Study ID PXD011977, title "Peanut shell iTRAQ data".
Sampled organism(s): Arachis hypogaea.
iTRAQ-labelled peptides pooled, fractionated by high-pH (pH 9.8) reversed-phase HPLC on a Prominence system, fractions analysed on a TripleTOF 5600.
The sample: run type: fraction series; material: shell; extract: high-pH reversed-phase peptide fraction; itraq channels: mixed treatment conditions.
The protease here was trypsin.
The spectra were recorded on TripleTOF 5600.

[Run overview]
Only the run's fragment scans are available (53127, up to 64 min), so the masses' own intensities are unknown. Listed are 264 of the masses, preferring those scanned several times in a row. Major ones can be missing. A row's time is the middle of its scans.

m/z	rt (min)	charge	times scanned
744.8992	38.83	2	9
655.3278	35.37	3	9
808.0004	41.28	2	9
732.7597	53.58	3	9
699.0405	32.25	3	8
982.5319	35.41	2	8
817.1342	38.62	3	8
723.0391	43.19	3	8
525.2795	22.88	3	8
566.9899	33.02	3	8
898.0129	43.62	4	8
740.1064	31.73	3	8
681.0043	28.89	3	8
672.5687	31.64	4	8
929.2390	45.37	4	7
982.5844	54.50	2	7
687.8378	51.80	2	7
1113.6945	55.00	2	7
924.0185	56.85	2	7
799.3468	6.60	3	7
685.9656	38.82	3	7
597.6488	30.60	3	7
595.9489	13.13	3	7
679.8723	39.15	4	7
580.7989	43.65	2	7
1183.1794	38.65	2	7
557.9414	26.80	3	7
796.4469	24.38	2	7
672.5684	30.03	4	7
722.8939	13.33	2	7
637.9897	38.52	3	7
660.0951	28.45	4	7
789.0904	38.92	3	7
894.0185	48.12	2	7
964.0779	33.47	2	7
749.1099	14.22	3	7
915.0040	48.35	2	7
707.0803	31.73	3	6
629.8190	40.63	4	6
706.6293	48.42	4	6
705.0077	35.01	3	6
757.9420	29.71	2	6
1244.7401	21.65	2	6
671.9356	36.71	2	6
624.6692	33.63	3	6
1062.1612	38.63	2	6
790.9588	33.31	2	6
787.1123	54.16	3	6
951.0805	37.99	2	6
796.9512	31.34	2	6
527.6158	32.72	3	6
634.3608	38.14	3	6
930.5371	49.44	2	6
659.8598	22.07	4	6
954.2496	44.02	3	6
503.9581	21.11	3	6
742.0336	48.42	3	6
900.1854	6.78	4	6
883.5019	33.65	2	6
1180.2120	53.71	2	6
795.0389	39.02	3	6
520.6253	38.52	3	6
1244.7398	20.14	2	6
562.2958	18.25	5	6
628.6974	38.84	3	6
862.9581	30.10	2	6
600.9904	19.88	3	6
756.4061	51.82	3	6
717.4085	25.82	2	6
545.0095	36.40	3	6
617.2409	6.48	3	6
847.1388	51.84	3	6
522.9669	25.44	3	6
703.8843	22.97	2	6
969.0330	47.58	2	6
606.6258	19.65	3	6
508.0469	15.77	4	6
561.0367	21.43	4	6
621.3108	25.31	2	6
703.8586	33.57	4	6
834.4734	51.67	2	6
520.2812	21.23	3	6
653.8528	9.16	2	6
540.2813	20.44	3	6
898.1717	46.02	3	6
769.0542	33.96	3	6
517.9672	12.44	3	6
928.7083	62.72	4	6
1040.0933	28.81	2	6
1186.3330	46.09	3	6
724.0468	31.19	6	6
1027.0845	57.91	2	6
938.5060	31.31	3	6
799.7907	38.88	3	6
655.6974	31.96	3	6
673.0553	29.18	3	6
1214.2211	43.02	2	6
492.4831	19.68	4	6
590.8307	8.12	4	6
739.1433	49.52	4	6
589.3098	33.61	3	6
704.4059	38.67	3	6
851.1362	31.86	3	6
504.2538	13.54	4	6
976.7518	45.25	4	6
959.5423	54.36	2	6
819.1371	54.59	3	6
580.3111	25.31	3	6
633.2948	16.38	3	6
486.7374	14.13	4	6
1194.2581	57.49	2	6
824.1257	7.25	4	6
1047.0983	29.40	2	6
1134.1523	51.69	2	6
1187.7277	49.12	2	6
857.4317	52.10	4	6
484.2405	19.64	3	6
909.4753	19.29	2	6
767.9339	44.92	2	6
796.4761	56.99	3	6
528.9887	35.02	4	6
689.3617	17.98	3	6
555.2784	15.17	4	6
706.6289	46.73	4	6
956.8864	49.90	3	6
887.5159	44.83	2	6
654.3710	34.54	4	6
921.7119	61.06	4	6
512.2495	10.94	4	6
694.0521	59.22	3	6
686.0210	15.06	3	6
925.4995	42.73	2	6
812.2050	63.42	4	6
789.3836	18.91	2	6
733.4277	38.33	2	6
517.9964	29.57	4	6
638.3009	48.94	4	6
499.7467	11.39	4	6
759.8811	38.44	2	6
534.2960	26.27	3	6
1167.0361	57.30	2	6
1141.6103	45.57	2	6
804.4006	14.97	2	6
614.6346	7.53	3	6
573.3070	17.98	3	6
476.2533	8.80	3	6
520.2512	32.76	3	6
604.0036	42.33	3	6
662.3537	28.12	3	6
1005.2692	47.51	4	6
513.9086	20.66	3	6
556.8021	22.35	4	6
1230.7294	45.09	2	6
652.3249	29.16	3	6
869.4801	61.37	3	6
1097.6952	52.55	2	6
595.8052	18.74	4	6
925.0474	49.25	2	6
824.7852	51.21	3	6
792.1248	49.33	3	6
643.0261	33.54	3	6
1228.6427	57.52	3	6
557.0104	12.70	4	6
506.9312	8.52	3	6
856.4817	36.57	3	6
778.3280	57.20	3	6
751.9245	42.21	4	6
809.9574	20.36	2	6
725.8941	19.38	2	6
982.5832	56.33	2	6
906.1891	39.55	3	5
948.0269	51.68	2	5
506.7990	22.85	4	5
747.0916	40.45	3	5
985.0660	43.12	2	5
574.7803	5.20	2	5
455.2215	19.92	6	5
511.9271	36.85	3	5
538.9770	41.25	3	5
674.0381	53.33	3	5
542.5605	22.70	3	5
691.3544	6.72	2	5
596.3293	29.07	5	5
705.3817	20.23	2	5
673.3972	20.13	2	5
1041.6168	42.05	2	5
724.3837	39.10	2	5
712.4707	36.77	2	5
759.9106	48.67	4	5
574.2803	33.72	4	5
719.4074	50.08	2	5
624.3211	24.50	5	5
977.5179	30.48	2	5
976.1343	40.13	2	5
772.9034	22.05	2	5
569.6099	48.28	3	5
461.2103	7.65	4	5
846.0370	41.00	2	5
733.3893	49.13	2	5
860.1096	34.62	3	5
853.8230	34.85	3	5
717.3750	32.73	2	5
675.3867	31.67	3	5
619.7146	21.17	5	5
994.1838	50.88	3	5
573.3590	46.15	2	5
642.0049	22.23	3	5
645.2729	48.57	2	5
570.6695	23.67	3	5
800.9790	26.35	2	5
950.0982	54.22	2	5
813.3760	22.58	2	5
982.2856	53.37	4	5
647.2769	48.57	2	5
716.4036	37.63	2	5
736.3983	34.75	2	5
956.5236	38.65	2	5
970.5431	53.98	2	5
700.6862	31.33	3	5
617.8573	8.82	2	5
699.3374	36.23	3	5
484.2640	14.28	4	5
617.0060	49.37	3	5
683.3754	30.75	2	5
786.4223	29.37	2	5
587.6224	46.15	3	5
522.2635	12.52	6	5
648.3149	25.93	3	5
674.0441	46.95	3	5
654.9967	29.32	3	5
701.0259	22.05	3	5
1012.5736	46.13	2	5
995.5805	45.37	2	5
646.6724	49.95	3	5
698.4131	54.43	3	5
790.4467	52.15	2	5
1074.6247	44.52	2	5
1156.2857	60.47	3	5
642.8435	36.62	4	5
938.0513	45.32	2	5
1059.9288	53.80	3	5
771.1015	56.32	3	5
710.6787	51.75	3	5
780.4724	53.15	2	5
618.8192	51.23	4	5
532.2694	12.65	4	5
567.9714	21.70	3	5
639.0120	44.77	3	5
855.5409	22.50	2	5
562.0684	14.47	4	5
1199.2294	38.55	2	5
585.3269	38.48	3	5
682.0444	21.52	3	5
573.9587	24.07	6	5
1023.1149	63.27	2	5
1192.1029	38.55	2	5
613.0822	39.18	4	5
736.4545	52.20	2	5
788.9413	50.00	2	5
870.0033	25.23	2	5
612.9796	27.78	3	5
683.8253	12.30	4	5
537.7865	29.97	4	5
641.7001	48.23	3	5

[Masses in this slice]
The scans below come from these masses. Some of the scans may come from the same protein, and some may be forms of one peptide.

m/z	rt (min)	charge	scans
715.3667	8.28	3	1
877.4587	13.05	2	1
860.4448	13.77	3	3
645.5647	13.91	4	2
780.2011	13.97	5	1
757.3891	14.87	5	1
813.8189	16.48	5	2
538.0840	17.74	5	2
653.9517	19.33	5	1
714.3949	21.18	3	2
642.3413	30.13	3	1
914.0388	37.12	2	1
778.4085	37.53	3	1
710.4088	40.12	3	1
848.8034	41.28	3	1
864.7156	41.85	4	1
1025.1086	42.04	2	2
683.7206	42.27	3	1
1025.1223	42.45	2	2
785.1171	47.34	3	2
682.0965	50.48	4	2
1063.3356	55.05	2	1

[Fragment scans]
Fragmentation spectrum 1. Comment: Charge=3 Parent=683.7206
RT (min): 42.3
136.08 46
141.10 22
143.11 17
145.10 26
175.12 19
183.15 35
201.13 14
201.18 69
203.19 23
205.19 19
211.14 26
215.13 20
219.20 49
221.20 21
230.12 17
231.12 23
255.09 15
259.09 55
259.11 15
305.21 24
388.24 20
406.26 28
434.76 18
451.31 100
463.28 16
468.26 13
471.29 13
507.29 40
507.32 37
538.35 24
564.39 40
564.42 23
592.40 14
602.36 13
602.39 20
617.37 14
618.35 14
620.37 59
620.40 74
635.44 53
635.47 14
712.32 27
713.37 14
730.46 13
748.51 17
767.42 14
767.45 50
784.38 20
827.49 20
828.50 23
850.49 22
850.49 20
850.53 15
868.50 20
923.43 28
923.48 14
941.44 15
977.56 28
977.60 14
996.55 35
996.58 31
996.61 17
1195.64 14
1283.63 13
Hits:
1. [+304.2054]-TTIFTQMSSLAIK[+304.2054], probability 0.99
Protein: Aminotransferase class I/classII large domain-containing protein (Ahy_A08g038286, A0A445BT26)
Interpreted peaks: whole tag (305.21) | b1 (406.26) | y1 (451.31) | b2 (507.29) | y2 (564.39) | a3 (592.40) | b3-H2O (602.39) | b3 (620.40) | y3 (635.44) | y4 (748.51) | b4 (767.45) | b5-H2O (850.49) | b5 (868.50) | b6 (996.58) | b9-H2O (1283.63)

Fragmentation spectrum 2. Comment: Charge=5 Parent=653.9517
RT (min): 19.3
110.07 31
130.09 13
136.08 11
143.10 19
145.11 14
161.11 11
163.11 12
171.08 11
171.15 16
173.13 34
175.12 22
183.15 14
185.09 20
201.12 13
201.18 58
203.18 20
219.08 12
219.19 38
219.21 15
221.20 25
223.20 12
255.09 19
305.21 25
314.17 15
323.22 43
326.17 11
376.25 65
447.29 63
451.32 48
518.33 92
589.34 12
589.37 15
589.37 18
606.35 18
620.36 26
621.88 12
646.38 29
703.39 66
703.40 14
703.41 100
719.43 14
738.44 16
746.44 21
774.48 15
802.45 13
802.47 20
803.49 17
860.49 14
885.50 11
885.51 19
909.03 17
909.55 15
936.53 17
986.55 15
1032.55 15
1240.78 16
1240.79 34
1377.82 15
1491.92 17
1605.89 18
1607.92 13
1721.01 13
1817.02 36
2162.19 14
Hits: unknown

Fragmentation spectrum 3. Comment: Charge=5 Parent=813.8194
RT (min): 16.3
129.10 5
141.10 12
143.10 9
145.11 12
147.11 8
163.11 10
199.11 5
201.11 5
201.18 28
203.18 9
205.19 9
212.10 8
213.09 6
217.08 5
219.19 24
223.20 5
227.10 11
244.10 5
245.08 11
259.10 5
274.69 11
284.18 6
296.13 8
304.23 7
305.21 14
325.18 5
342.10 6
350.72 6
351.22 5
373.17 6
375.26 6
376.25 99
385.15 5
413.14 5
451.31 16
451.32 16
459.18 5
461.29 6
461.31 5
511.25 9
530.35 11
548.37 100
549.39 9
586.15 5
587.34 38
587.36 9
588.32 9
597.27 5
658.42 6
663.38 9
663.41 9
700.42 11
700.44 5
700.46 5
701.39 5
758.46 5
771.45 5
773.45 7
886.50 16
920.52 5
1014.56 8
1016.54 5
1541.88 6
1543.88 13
Hits:
1. [+304.2054]-APNLANAGPK[+304.2054]PESSSVAQDDEDVDETGVDPK[+304.2054], probability 0.60
Protein: NAC-A/B domain-containing protein (Ahy_A06g028770, A0A444YQD3), if the peptide is right
Interpreted peaks: y2 2+ (274.69) | whole tag (305.21) | internal-TGVD (373.17) | b1 (376.25) | y1 (451.32) | y2 (548.37) | b3 (587.34) | internal-AGPK[+304.2054] (658.42) | y3 (663.41) | b4 (700.44) | y6 (920.52)

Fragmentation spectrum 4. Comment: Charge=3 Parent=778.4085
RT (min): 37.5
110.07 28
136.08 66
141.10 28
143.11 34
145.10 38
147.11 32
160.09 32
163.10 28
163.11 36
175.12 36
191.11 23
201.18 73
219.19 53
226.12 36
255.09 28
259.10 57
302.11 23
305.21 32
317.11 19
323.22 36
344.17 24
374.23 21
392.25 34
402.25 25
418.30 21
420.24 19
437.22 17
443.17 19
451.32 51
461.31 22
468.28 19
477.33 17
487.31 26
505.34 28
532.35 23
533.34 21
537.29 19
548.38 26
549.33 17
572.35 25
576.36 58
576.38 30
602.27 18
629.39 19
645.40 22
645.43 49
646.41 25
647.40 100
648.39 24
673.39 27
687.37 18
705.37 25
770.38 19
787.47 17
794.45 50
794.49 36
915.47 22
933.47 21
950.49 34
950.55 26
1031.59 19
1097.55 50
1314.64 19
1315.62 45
Hits:
1. [+304.2054]-SLAAFPQGC[+57.0215]FYNTAVGGLR, probability 0.99
Protein: DUF3700 domain-containing protein (Ahy_B04g069402, A0A444ZCH6)
Interpreted peaks: Y immonium (136.08) | y1 (175.12) | whole tag (305.21) | b1 (392.25) | y4 (402.25) | internal-PQGC[+57.0215] (443.17) | a2 (477.33) | b2-H2O (487.31) | b2 (505.34) | a3 (548.38) | y6 (572.35) | b3 (576.36) | b4-H2O (629.39) | b4 (647.40) | y7 (673.39) | y14 2+ (770.38) | y9-NH3 (933.47) | y9 (950.49) | y12 (1314.64)

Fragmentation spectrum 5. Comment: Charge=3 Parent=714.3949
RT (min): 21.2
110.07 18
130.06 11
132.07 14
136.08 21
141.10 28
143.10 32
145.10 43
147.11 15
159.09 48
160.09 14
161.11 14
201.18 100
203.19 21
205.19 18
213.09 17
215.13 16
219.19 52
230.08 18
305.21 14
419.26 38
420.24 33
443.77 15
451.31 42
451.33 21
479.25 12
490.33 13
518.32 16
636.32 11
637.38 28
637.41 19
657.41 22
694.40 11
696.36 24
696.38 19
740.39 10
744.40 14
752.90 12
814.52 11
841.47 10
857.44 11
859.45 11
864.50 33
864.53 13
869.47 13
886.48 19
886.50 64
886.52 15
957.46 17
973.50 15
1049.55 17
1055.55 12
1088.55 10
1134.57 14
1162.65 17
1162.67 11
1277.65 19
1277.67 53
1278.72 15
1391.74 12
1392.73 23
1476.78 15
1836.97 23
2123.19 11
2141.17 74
Hits:
1. [+304.2054]-NVRPDYLN[+0.9840]NIWK[+304.2054], probability 0.98
Protein: Superoxide dismutase (Ahy_A10g048729, A0A445B5S3)
Interpreted peaks: Y immonium (136.08) | W immonium (159.09) | b1 (419.26) | y1 (451.31) | a2 (490.33) | b2 (518.32) | y2 (637.41) | b3-NH3 (657.41) | b9 2+ (696.36) | b10-NH3 2+ (744.40) | b10 2+ (752.90) | y4 (864.53) | b5-NH3 (869.47) | b5 (886.50) | b6 (1049.55) | b7 (1162.65) | b8 (1277.67) | b9 (1391.74) | prec (2141.17)

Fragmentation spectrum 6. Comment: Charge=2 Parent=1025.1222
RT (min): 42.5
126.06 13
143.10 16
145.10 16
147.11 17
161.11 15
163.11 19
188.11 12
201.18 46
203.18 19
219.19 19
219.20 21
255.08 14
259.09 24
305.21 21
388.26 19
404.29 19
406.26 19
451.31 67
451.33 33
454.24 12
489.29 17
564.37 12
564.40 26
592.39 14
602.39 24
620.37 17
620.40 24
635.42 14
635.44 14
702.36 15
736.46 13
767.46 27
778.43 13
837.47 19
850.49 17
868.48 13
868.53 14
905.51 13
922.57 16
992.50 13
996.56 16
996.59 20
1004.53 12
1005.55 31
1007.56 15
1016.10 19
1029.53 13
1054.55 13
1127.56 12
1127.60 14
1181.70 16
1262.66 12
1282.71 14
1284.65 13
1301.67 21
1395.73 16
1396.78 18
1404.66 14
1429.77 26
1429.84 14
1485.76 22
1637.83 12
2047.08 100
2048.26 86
The same neutral mass as scan 1, at another charge and at about the same time. The peaks in common include that scan's b1, b3, b4, b6, y1, y2 and y3.
Hits:
1. [+304.2054]-TTIFTQMSSLAIK[+304.2054], probability 0.99
Protein: Aminotransferase class I/classII large domain-containing protein (Ahy_A08g038286, A0A445BT26)
Interpreted peaks: b1 (406.26) | y1 (451.31) | b2-H2O (489.29) | y2 (564.40) | a3 (592.39) | b3-H2O (602.39) | b3 (620.40) | y3 (635.44) | b4 (767.46) | b5-H2O (850.49) | y6 (922.57) | b6 (996.56) | prec-H2O 2+ (1016.10) | b7 (1127.60) | y8 (1181.70) | y9 (1282.71) | b9-NH3 (1284.65) | b9 (1301.67) | y10 (1429.77) | b11 (1485.76)

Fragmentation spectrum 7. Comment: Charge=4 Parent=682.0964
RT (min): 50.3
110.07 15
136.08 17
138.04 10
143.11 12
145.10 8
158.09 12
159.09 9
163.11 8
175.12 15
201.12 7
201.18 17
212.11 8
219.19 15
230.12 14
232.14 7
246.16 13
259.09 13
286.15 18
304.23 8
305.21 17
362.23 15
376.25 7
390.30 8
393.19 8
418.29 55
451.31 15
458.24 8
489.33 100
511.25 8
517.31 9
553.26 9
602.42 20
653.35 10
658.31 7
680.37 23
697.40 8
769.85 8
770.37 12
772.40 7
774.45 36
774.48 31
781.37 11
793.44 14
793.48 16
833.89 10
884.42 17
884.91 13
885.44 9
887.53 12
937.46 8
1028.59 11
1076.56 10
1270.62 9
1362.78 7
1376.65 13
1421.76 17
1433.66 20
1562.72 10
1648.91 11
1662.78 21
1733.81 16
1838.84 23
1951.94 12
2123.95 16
Hits:
1. NPPVYITENGVAQSRNDSIPIDVAR, probability 0.40
2. [+304.2054]-ASM[+15.9949]GNIMRK[+304.2054]NSC[+57.0215]GGDEFAR, probability 0.20
Protein: Beta-glucosidase (Ahy_B08g091286, A0A444Y206), if the peptide is right
Interpreted peaks, taking the likeliest candidate: y1-NH3 (158.09) | y1 (175.12) | b2 (212.11) | y2 (246.16) | y6-NH3 (653.35) | b17-NH3 (1838.84)

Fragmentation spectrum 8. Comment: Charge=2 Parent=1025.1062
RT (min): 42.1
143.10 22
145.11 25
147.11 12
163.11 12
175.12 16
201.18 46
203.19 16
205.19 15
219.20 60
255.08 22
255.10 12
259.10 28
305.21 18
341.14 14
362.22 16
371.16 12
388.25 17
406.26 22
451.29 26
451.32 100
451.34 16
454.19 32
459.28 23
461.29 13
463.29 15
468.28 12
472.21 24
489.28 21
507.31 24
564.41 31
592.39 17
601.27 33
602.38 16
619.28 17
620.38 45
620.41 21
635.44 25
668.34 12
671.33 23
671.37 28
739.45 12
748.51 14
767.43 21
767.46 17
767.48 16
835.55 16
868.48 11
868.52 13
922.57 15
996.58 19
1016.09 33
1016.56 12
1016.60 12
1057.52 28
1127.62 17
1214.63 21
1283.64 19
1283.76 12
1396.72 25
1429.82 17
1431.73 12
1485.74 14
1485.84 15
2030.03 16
Same precursor as scan 6 and at about the same time. The peaks in common include that scan's b3, b4, b6, b7, y1, y2, y3 and y6.
Hits:
1. [+304.2054]-TTIFTQMSSLAIK[+304.2054], probability 0.99
Protein: Aminotransferase class I/classII large domain-containing protein (Ahy_A08g038286, A0A445BT26)
Interpreted peaks: b1 (406.26) | y1 (451.32) | b2 (507.31) | y2 (564.41) | a3 (592.39) | b3-H2O (602.38) | b3 (620.38) | y3 (635.44) | y4 (748.51) | b4 (767.46) | y5 (835.55) | b5 (868.52) | y6 (922.57) | b6 (996.58) | prec-H2O 2+ (1016.09) | prec-NH3 2+ (1016.60) | b7 (1127.62) | b8 (1214.63) | b9-H2O (1283.64) | b10-H2O (1396.72) | y10 (1429.82)

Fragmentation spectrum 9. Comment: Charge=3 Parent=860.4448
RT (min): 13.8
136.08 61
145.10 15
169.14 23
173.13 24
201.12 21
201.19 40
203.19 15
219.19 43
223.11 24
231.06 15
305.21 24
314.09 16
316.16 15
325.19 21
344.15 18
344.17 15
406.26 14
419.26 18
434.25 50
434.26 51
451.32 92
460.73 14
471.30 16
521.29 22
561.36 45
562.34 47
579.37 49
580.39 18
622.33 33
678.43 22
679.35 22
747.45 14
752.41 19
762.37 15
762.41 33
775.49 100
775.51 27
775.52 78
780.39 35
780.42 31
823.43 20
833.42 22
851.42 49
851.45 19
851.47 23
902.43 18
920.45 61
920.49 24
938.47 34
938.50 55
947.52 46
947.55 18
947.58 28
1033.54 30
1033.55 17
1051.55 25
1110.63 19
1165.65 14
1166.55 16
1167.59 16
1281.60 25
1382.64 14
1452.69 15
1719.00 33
Hits:
1. [+304.2054]-ESTGTASIDDTSYGDPVQK[+304.2054], probability 0.99
Protein: DNA repair RAD52-like protein (Ahy_A03g015877, A0A445E1Q3)
Interpreted peaks: Y immonium (136.08) | internal-SI (201.12) | whole tag (305.21) | a1 (406.26) | b1 (434.26) | y1 (451.32) | b2 (521.29) | y2-H2O (561.36) | y2-NH3 (562.34) | y2 (579.37) | b3 (622.33) | y3 (678.43) | b4 (679.35) | b5-H2O (762.41) | y4 (775.49) | b5 (780.42) | b6-H2O (833.42) | b6 (851.45) | b7-H2O (920.45) | b7 (938.47) | y6 (947.55) | b8-H2O (1033.55) | b8 (1051.55) | b10 (1281.60) | b11 (1382.64)

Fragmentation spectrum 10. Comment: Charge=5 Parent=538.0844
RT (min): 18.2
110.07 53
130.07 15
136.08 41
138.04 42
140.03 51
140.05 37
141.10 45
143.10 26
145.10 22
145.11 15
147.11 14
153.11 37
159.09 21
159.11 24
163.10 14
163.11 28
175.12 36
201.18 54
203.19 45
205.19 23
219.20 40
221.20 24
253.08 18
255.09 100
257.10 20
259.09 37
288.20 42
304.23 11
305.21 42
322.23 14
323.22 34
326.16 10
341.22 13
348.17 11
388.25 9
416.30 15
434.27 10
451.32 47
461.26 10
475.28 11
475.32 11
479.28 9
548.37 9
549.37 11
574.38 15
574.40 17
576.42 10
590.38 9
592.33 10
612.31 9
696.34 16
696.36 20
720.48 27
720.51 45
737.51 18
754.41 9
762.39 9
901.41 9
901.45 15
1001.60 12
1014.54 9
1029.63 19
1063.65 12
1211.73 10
Hits: no peptide assigned

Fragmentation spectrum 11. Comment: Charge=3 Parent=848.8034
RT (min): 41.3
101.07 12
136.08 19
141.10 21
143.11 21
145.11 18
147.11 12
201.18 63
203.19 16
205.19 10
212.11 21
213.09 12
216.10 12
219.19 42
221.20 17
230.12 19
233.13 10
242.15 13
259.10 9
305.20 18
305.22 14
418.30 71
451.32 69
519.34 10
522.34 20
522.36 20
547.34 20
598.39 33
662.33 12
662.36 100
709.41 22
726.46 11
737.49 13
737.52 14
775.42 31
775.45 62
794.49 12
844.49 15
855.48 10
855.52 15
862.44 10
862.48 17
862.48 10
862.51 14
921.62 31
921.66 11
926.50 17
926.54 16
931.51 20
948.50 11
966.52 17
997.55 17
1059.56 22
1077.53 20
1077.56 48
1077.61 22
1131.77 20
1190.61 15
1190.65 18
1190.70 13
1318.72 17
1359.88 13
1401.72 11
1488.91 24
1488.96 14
Hits:
1. [+304.2054]-IEDLSSQLQTQAAEQFK[+304.2054], probability 0.99
Protein: NAC-A/B domain-containing protein (Ahy_A06g028770, A0A444YQD3)
Interpreted peaks: internal-QT (230.12) | b1 (418.30) | y1 (451.32) | a2 (519.34) | b2 (547.34) | y2 (598.39) | b3 (662.36) | y3-NH3 (709.41) | b4 (775.45) | b5-H2O (844.49) | y4 (855.48) | b5 (862.48) | y5 (926.54) | b6-H2O (931.51) | y6 (997.55) | b7-H2O (1059.56) | b7 (1077.56) | b8 (1190.65) | b9 (1318.72)

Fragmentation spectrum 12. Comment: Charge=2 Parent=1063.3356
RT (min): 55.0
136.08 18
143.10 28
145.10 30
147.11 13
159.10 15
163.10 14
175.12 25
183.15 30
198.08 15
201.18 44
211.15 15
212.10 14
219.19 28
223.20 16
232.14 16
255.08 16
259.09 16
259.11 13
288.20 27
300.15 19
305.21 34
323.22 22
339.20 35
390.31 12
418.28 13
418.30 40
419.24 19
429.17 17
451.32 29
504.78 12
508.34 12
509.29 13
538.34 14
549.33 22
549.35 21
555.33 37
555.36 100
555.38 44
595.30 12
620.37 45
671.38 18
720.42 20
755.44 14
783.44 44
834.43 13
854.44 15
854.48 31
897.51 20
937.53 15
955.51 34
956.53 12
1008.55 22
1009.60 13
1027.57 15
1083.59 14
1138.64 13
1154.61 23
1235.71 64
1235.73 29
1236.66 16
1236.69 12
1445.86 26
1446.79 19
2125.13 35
Hits: unassigned

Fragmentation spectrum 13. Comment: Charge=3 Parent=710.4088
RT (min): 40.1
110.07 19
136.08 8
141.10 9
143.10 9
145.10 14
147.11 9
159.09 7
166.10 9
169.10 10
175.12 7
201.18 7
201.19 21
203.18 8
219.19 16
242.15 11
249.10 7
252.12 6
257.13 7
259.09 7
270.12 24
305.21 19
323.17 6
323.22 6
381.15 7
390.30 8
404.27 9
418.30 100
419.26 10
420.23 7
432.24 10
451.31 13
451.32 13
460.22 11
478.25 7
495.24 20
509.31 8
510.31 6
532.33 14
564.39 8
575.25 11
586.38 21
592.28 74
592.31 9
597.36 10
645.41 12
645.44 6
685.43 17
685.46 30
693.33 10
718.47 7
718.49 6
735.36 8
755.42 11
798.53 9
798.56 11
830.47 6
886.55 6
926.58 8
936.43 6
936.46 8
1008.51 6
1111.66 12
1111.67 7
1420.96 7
Hits:
1. [+304.2054]-LPAVLQQGIIVTPPQHN, probability 0.99
Protein: Chalcone-flavonone isomerase family protein (Ahy_B09g099541, A0A444XU76)
Interpreted peaks: H immonium (110.07) | internal-PA-CO (141.10) | internal-PA (169.10) | y2 (270.12) | whole tag (305.21) | internal-PPQ (323.17) | y3-NH3 (381.15) | a1 (390.30) | b1 (418.30) | y4 (495.24) | y5-NH3 (575.25) | b3 (586.38) | y5 (592.28) | b4 (685.46) | y6 (693.33) | b5 (798.53) | b6 (926.58) | b8 (1111.67)

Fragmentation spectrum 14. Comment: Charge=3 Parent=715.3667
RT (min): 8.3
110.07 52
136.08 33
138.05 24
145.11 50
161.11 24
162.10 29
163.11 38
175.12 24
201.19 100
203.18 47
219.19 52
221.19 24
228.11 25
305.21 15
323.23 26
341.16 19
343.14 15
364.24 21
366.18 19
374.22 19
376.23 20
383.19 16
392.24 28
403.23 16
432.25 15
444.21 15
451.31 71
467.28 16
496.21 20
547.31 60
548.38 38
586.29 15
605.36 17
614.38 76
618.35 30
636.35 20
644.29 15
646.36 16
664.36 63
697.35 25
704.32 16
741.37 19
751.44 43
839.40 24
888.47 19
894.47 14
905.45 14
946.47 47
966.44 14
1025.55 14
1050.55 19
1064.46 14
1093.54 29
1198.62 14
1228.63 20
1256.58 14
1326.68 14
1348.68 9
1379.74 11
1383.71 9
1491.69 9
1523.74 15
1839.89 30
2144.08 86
Hits:
1. [+304.2054]-STGNPGAGFYHHYK[+304.2054], probability 0.99
Protein: Beta-glucosidase (Ahy_B08g091286, A0A444Y206)
Interpreted peaks: H immonium (110.07) | Y immonium (136.08) | whole tag (305.21) | y1 (451.31) | y2 (614.38) | b4 (664.36) | b11 2+ (697.35) | y3 (751.44) | b8 (946.47) | b9 (1093.54) | y6 (1198.62) | y8 (1326.68) | y9 (1383.71)

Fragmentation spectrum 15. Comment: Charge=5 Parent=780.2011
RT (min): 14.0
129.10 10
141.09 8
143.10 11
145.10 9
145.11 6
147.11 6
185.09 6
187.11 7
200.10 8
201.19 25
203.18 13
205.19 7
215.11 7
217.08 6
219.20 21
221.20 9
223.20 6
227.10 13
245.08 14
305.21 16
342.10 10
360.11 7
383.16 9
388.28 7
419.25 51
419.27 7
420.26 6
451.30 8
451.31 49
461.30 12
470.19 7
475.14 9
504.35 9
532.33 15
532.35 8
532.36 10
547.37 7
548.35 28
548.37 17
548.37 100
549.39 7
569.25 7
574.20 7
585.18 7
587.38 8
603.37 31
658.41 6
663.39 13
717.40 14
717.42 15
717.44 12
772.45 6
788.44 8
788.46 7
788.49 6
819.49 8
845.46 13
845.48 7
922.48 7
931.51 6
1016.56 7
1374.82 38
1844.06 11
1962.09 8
Hits:
1. [+304.2054]-NLANAGPK[+304.2054]PESSSVAQDDEDVDETGVDPK[+304.2054], probability 0.90
Protein: NAC-A/B domain-containing protein (Ahy_A06g028770, A0A444YQD3)
Interpreted peaks: internal-SV (187.11) | internal-AQ (200.10) | internal-DE (245.08) | whole tag (305.21) | b1 (419.25) | y1 (451.31) | a2 (504.35) | b2 (532.35) | y2 (548.37) | internal-GPK[+304.2054] (587.38) | b3 (603.37) | y3 (663.39) | b4 (717.42) | b5 (788.46) | y5 (819.49) | b6 (845.48) | b13 2+ (931.51) | b15 2+ (1016.56) | b8 (1374.82)

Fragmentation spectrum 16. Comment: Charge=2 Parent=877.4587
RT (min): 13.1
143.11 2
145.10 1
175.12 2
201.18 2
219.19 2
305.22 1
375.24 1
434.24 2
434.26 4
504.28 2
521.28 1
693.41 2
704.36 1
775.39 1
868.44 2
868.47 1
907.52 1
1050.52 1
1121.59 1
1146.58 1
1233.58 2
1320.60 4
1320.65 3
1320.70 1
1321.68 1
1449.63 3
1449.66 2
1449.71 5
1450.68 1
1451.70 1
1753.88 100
Hits:
1. [+304.2054]-ESSGSLNAAEELSR, probability 0.99
Protein: Uncharacterized protein (Ahy_A06g028755, A0A445CRR2)
Interpreted peaks: y1 (175.12) | whole tag (305.22) | y3 (375.24) | b1 (434.26) | y4 (504.28) | b2 (521.28) | y6 (704.36) | y7 (775.39) | prec-H2O 2+ (868.44) | b8 (1050.52) | b9 (1121.59) | y11 (1146.58) | b10-NH3 (1233.58) | y13 (1320.65)

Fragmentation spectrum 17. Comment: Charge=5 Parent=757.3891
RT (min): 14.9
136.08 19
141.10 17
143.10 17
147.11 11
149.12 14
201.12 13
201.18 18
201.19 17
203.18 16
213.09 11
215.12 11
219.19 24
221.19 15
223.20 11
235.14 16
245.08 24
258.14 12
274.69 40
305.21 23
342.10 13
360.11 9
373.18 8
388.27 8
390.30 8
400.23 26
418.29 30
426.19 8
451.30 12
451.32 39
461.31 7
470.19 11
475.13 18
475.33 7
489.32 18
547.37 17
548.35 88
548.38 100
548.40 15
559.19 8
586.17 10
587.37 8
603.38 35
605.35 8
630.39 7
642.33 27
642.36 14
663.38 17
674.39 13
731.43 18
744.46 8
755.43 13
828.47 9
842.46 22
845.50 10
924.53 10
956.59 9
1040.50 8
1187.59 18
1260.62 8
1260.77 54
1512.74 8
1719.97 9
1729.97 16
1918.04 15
Against scan 15, this peptide measures about 114.06 Da lighter. The peaks in common include that scan's y1, y2 and y3. Moved by the same mass: that scan's b2 to 418.29 (b1 here), b3 to 489.32 (b2 here), b5 to 674.39 (b4 here), b6 to 731.43 (b5 here), b8 to 1260.77 (b7 here).
Hits:
1. [+304.2054]-LANAGPK[+304.2054]PESSSVAQDDEDVDETGVDPK[+304.2054], probability 0.90
Protein: NAC-A/B domain-containing protein (Ahy_A06g028770, A0A444YQD3)
Interpreted peaks: internal-SVA (258.14) | y2 2+ (274.69) | a1 (390.30) | b1 (418.29) | y1 (451.32) | b2 (489.32) | y2 (548.38) | b3 (603.38) | y3 (663.38) | b4 (674.39) | b5 (731.43) | y4-H2O (744.46) | b6 (828.47) | b19 2+ (1260.62) | b7 (1260.77) | b12-H2O (1729.97) | b14 (1918.04)

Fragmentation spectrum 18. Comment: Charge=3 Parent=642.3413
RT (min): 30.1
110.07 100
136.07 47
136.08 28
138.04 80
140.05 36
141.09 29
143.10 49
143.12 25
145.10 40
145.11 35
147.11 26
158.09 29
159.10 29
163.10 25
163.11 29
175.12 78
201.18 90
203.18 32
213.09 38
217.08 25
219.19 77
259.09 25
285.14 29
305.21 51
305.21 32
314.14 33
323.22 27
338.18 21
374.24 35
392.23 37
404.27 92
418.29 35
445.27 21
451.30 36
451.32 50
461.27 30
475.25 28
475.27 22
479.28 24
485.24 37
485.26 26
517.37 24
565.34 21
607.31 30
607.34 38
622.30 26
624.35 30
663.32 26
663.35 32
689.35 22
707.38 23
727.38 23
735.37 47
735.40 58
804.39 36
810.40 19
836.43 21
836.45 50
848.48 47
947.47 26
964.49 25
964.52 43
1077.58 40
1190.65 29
Hits:
1. [+304.2054]-SSQQLLQTLHFYR, probability 0.99
Protein: Chalcone-flavonone isomerase family protein (Ahy_B09g099541, A0A444XU76)
Interpreted peaks: H immonium (110.07) | Y immonium (136.07) | y1-NH3 (158.09) | y1 (175.12) | whole tag (305.21) | y2 (338.18) | b2-H2O (461.27) | b2 (479.28) | y3 (485.24) | b3 (607.34) | y4 (622.30) | b4 (735.40) | y6 (836.45) | b5 (848.48) | y7-NH3 (947.47) | y7 (964.49) | y8 (1077.58) | b8 (1190.65)

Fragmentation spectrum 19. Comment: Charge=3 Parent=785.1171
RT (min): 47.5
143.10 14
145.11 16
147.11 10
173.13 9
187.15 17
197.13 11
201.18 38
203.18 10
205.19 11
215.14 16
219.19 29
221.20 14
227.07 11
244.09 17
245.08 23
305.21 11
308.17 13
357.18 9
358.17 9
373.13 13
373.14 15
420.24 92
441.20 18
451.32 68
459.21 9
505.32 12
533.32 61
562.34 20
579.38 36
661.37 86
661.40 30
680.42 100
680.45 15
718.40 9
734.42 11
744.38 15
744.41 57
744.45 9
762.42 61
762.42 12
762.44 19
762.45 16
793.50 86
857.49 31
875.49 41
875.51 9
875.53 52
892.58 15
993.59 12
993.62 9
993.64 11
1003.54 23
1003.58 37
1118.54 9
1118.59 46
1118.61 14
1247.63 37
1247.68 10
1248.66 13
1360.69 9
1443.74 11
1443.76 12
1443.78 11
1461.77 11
Hits:
1. [+304.2054]-DIQTLQDELTVITQK[+304.2054], probability 0.99
Protein: Proton pump-interactor (Ahy_A08g040268, A0A445BYS0)
Interpreted peaks: internal-TL (215.14) | whole tag (305.21) | internal-LQD (357.18) | internal-QDE (373.13) | b1 (420.24) | y1 (451.32) | a2 (505.32) | b2 (533.32) | y2-NH3 (562.34) | y2 (579.38) | b3 (661.37) | y3 (680.42) | b4-H2O (744.41) | b4 (762.42) | y4 (793.50) | b5-H2O (857.49) | b5 (875.51) | y5 (892.58) | y6 (993.62) | b6 (1003.58) | b7 (1118.61) | b8 (1247.63) | b10-H2O (1443.76) | b10 (1461.77)

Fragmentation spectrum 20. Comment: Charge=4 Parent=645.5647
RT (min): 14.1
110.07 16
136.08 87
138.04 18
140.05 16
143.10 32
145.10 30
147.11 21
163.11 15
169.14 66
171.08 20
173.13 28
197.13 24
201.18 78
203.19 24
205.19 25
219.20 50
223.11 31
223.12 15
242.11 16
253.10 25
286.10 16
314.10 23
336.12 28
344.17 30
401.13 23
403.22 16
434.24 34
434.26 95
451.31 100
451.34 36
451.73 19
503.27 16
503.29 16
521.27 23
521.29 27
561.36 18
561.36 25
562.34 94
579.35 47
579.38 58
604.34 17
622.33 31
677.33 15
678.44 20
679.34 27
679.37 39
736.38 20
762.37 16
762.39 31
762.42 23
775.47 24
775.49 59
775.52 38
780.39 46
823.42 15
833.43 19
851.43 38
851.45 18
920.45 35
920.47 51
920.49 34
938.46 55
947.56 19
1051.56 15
The same neutral mass as scan 9, at another charge and at about the same time. Shared peaks include scan 9's b3, b6, b7, b8, y1, y3, y4 and y6.
Hits:
1. [+304.2054]-ESTGTASIDDTSYGDPVQK[+304.2054], probability 0.99
Protein: DNA repair RAD52-like protein (Ahy_A03g015877, A0A445E1Q3)
Interpreted peaks: Y immonium (136.08) | internal-PV (197.13) | b1 (434.26) | y1 (451.31) | b2-H2O (503.27) | b2 (521.29) | y2-H2O (561.36) | y2-NH3 (562.34) | y2 (579.38) | b3 (622.33) | y3 (678.44) | b4 (679.37) | b5-H2O (762.39) | y4 (775.49) | b5 (780.39) | b6-H2O (833.43) | b6 (851.45) | b7-H2O (920.47) | b7 (938.46) | y6 (947.56) | b8 (1051.56)

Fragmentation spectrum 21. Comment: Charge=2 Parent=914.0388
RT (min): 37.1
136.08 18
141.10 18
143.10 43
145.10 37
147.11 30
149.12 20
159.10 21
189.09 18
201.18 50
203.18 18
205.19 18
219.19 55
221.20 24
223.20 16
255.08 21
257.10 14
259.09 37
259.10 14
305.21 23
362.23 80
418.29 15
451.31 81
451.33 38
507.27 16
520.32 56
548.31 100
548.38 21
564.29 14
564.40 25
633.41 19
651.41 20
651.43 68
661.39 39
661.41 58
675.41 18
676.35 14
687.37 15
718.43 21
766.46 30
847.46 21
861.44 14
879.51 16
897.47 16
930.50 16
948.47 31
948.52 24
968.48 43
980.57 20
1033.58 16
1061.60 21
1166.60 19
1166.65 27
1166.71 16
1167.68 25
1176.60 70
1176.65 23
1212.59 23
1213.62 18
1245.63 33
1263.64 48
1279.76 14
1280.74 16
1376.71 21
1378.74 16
Hits:
1. [+304.2054]-GWIGETIDSIK[+304.2054], probability 0.99
Protein: Signal peptidase complex catalytic subunit SEC11 (Ahy_A02g009950, A0A445EIL0)
Interpreted peaks: whole tag (305.21) | b1 (362.23) | a2 (520.32) | b2 (548.31) | y2 (564.40) | a3 (633.41) | y3 (651.43) | b3 (661.41) | b4 (718.43) | y4 (766.46) | b5 (847.46) | b6-H2O (930.50) | b6 (948.52) | y6 (980.57) | b7 (1061.60) | y8 (1166.65) | b8 (1176.60) | b9-H2O (1245.63) | b9 (1263.64) | y9 (1279.76) | b10 (1376.71)

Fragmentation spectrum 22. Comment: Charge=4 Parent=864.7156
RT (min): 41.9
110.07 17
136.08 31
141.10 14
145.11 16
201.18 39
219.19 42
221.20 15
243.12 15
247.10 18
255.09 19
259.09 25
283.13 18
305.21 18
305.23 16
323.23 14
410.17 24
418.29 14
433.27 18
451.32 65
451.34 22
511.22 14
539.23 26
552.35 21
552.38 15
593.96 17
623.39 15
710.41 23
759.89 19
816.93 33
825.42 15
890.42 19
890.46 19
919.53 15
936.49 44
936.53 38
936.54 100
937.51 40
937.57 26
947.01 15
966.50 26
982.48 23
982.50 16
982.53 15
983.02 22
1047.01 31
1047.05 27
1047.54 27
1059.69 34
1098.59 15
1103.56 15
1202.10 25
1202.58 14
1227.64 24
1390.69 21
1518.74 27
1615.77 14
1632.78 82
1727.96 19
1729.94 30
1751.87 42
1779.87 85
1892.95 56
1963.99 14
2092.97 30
Hits:
1. [+304.2054]-K[+304.2054]MDDEYQNFLAELGGTVPESATK[+304.2054], probability 0.99
Protein: Branchpoint-bridging protein (Ahy_B03g067390, A0A445A6N2)
Interpreted peaks: Y immonium (136.08) | y1 (451.32) | y2 (552.35) | y3 (623.39) | b7 2+ (759.89) | b9 2+ (890.46) | y6 (936.53) | b11 2+ (982.50) | b12 2+ (1047.01) | b4 (1098.59) | b13 2+ (1103.56) | b16-H2O 2+ (1202.10) | b16-NH3 2+ (1202.58) | b5 (1227.64) | b6 (1390.69) | b7 (1518.74) | b8-NH3 (1615.77) | b8 (1632.78) | a9 (1751.87) | b9 (1779.87) | b10 (1892.95) | b11 (1963.99)

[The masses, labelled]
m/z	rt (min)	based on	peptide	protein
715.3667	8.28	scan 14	[+304.2054]-STGNPGAGFYHHYK[+304.2054]	Beta-glucosidase (A0A444Y206)
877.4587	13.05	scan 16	[+304.2054]-ESSGSLNAAEELSR	Uncharacterized protein (A0A445CRR2)
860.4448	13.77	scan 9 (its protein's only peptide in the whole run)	[+304.2054]-ESTGTASIDDTSYGDPVQK[+304.2054]	DNA repair RAD52-like protein (A0A445E1Q3) (rests on one peptide)
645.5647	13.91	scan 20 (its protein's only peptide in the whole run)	[+304.2054]-ESTGTASIDDTSYGDPVQK[+304.2054]	DNA repair RAD52-like protein (A0A445E1Q3) (rests on one peptide)
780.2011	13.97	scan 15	[+304.2054]-NLANAGPK[+304.2054]PESSSVAQDDEDVDETGVDPK[+304.2054]	NAC-A/B domain-containing protein (A0A444YQD3)
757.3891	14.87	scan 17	[+304.2054]-LANAGPK[+304.2054]PESSSVAQDDEDVDETGVDPK[+304.2054]	NAC-A/B domain-containing protein (A0A444YQD3)
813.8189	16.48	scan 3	[+304.2054]-APNLANAGPK[+304.2054]PESSSVAQDDEDVDETGVDPK[+304.2054] (uncertain)	NAC-A/B domain-containing protein (A0A444YQD3), if the peptide is right
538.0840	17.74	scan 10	unlabelled	-
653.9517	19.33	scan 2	unlabelled	-
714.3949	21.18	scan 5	[+304.2054]-NVRPDYLN[+0.9840]NIWK[+304.2054]	Superoxide dismutase (A0A445B5S3)
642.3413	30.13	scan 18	[+304.2054]-SSQQLLQTLHFYR	Chalcone-flavonone isomerase family protein (A0A444XU76)
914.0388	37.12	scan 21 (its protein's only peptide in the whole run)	[+304.2054]-GWIGETIDSIK[+304.2054]	Signal peptidase complex catalytic subunit SEC11 (A0A445EIL0) (rests on one peptide)
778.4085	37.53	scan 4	[+304.2054]-SLAAFPQGC[+57.0215]FYNTAVGGLR	DUF3700 domain-containing protein (A0A444ZCH6)
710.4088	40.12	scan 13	[+304.2054]-LPAVLQQGIIVTPPQHN	Chalcone-flavonone isomerase family protein (A0A444XU76)
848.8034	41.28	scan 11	[+304.2054]-IEDLSSQLQTQAAEQFK[+304.2054]	NAC-A/B domain-containing protein (A0A444YQD3)
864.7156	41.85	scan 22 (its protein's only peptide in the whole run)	[+304.2054]-K[+304.2054]MDDEYQNFLAELGGTVPESATK[+304.2054]	Branchpoint-bridging protein (A0A445A6N2) (rests on one peptide)
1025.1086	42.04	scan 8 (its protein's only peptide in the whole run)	[+304.2054]-TTIFTQMSSLAIK[+304.2054]	Aminotransferase class I/classII large domain-containing protein (A0A445BT26) (rests on one peptide)
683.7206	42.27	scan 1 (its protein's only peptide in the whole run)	[+304.2054]-TTIFTQMSSLAIK[+304.2054]	Aminotransferase class I/classII large domain-containing protein (A0A445BT26) (rests on one peptide)
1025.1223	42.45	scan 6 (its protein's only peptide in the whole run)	[+304.2054]-TTIFTQMSSLAIK[+304.2054]	Aminotransferase class I/classII large domain-containing protein (A0A445BT26) (rests on one peptide)
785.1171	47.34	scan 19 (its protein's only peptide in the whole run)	[+304.2054]-DIQTLQDELTVITQK[+304.2054]	Proton pump-interactor (A0A445BYS0) (rests on one peptide)
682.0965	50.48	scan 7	NPPVYITENGVAQSRNDSIPIDVAR (only a guess)	Beta-glucosidase (A0A444Y206), if the peptide is right
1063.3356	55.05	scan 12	unlabelled	-

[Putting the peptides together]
- Scans 11, 15 and 17: 3 peptides of NAC-A/B domain-containing protein (Ahy_A06g028770, A0A444YQD3). These scans cover residues 117-133 and 136-164 of its 200 residues. Scan 3 may belong here too.
- Scans 13 and 18: 2 peptides of Chalcone-flavonone isomerase family protein (Ahy_B09g099541, A0A444XU76). These scans cover residues 72-84 and 211-227 of its 227 residues.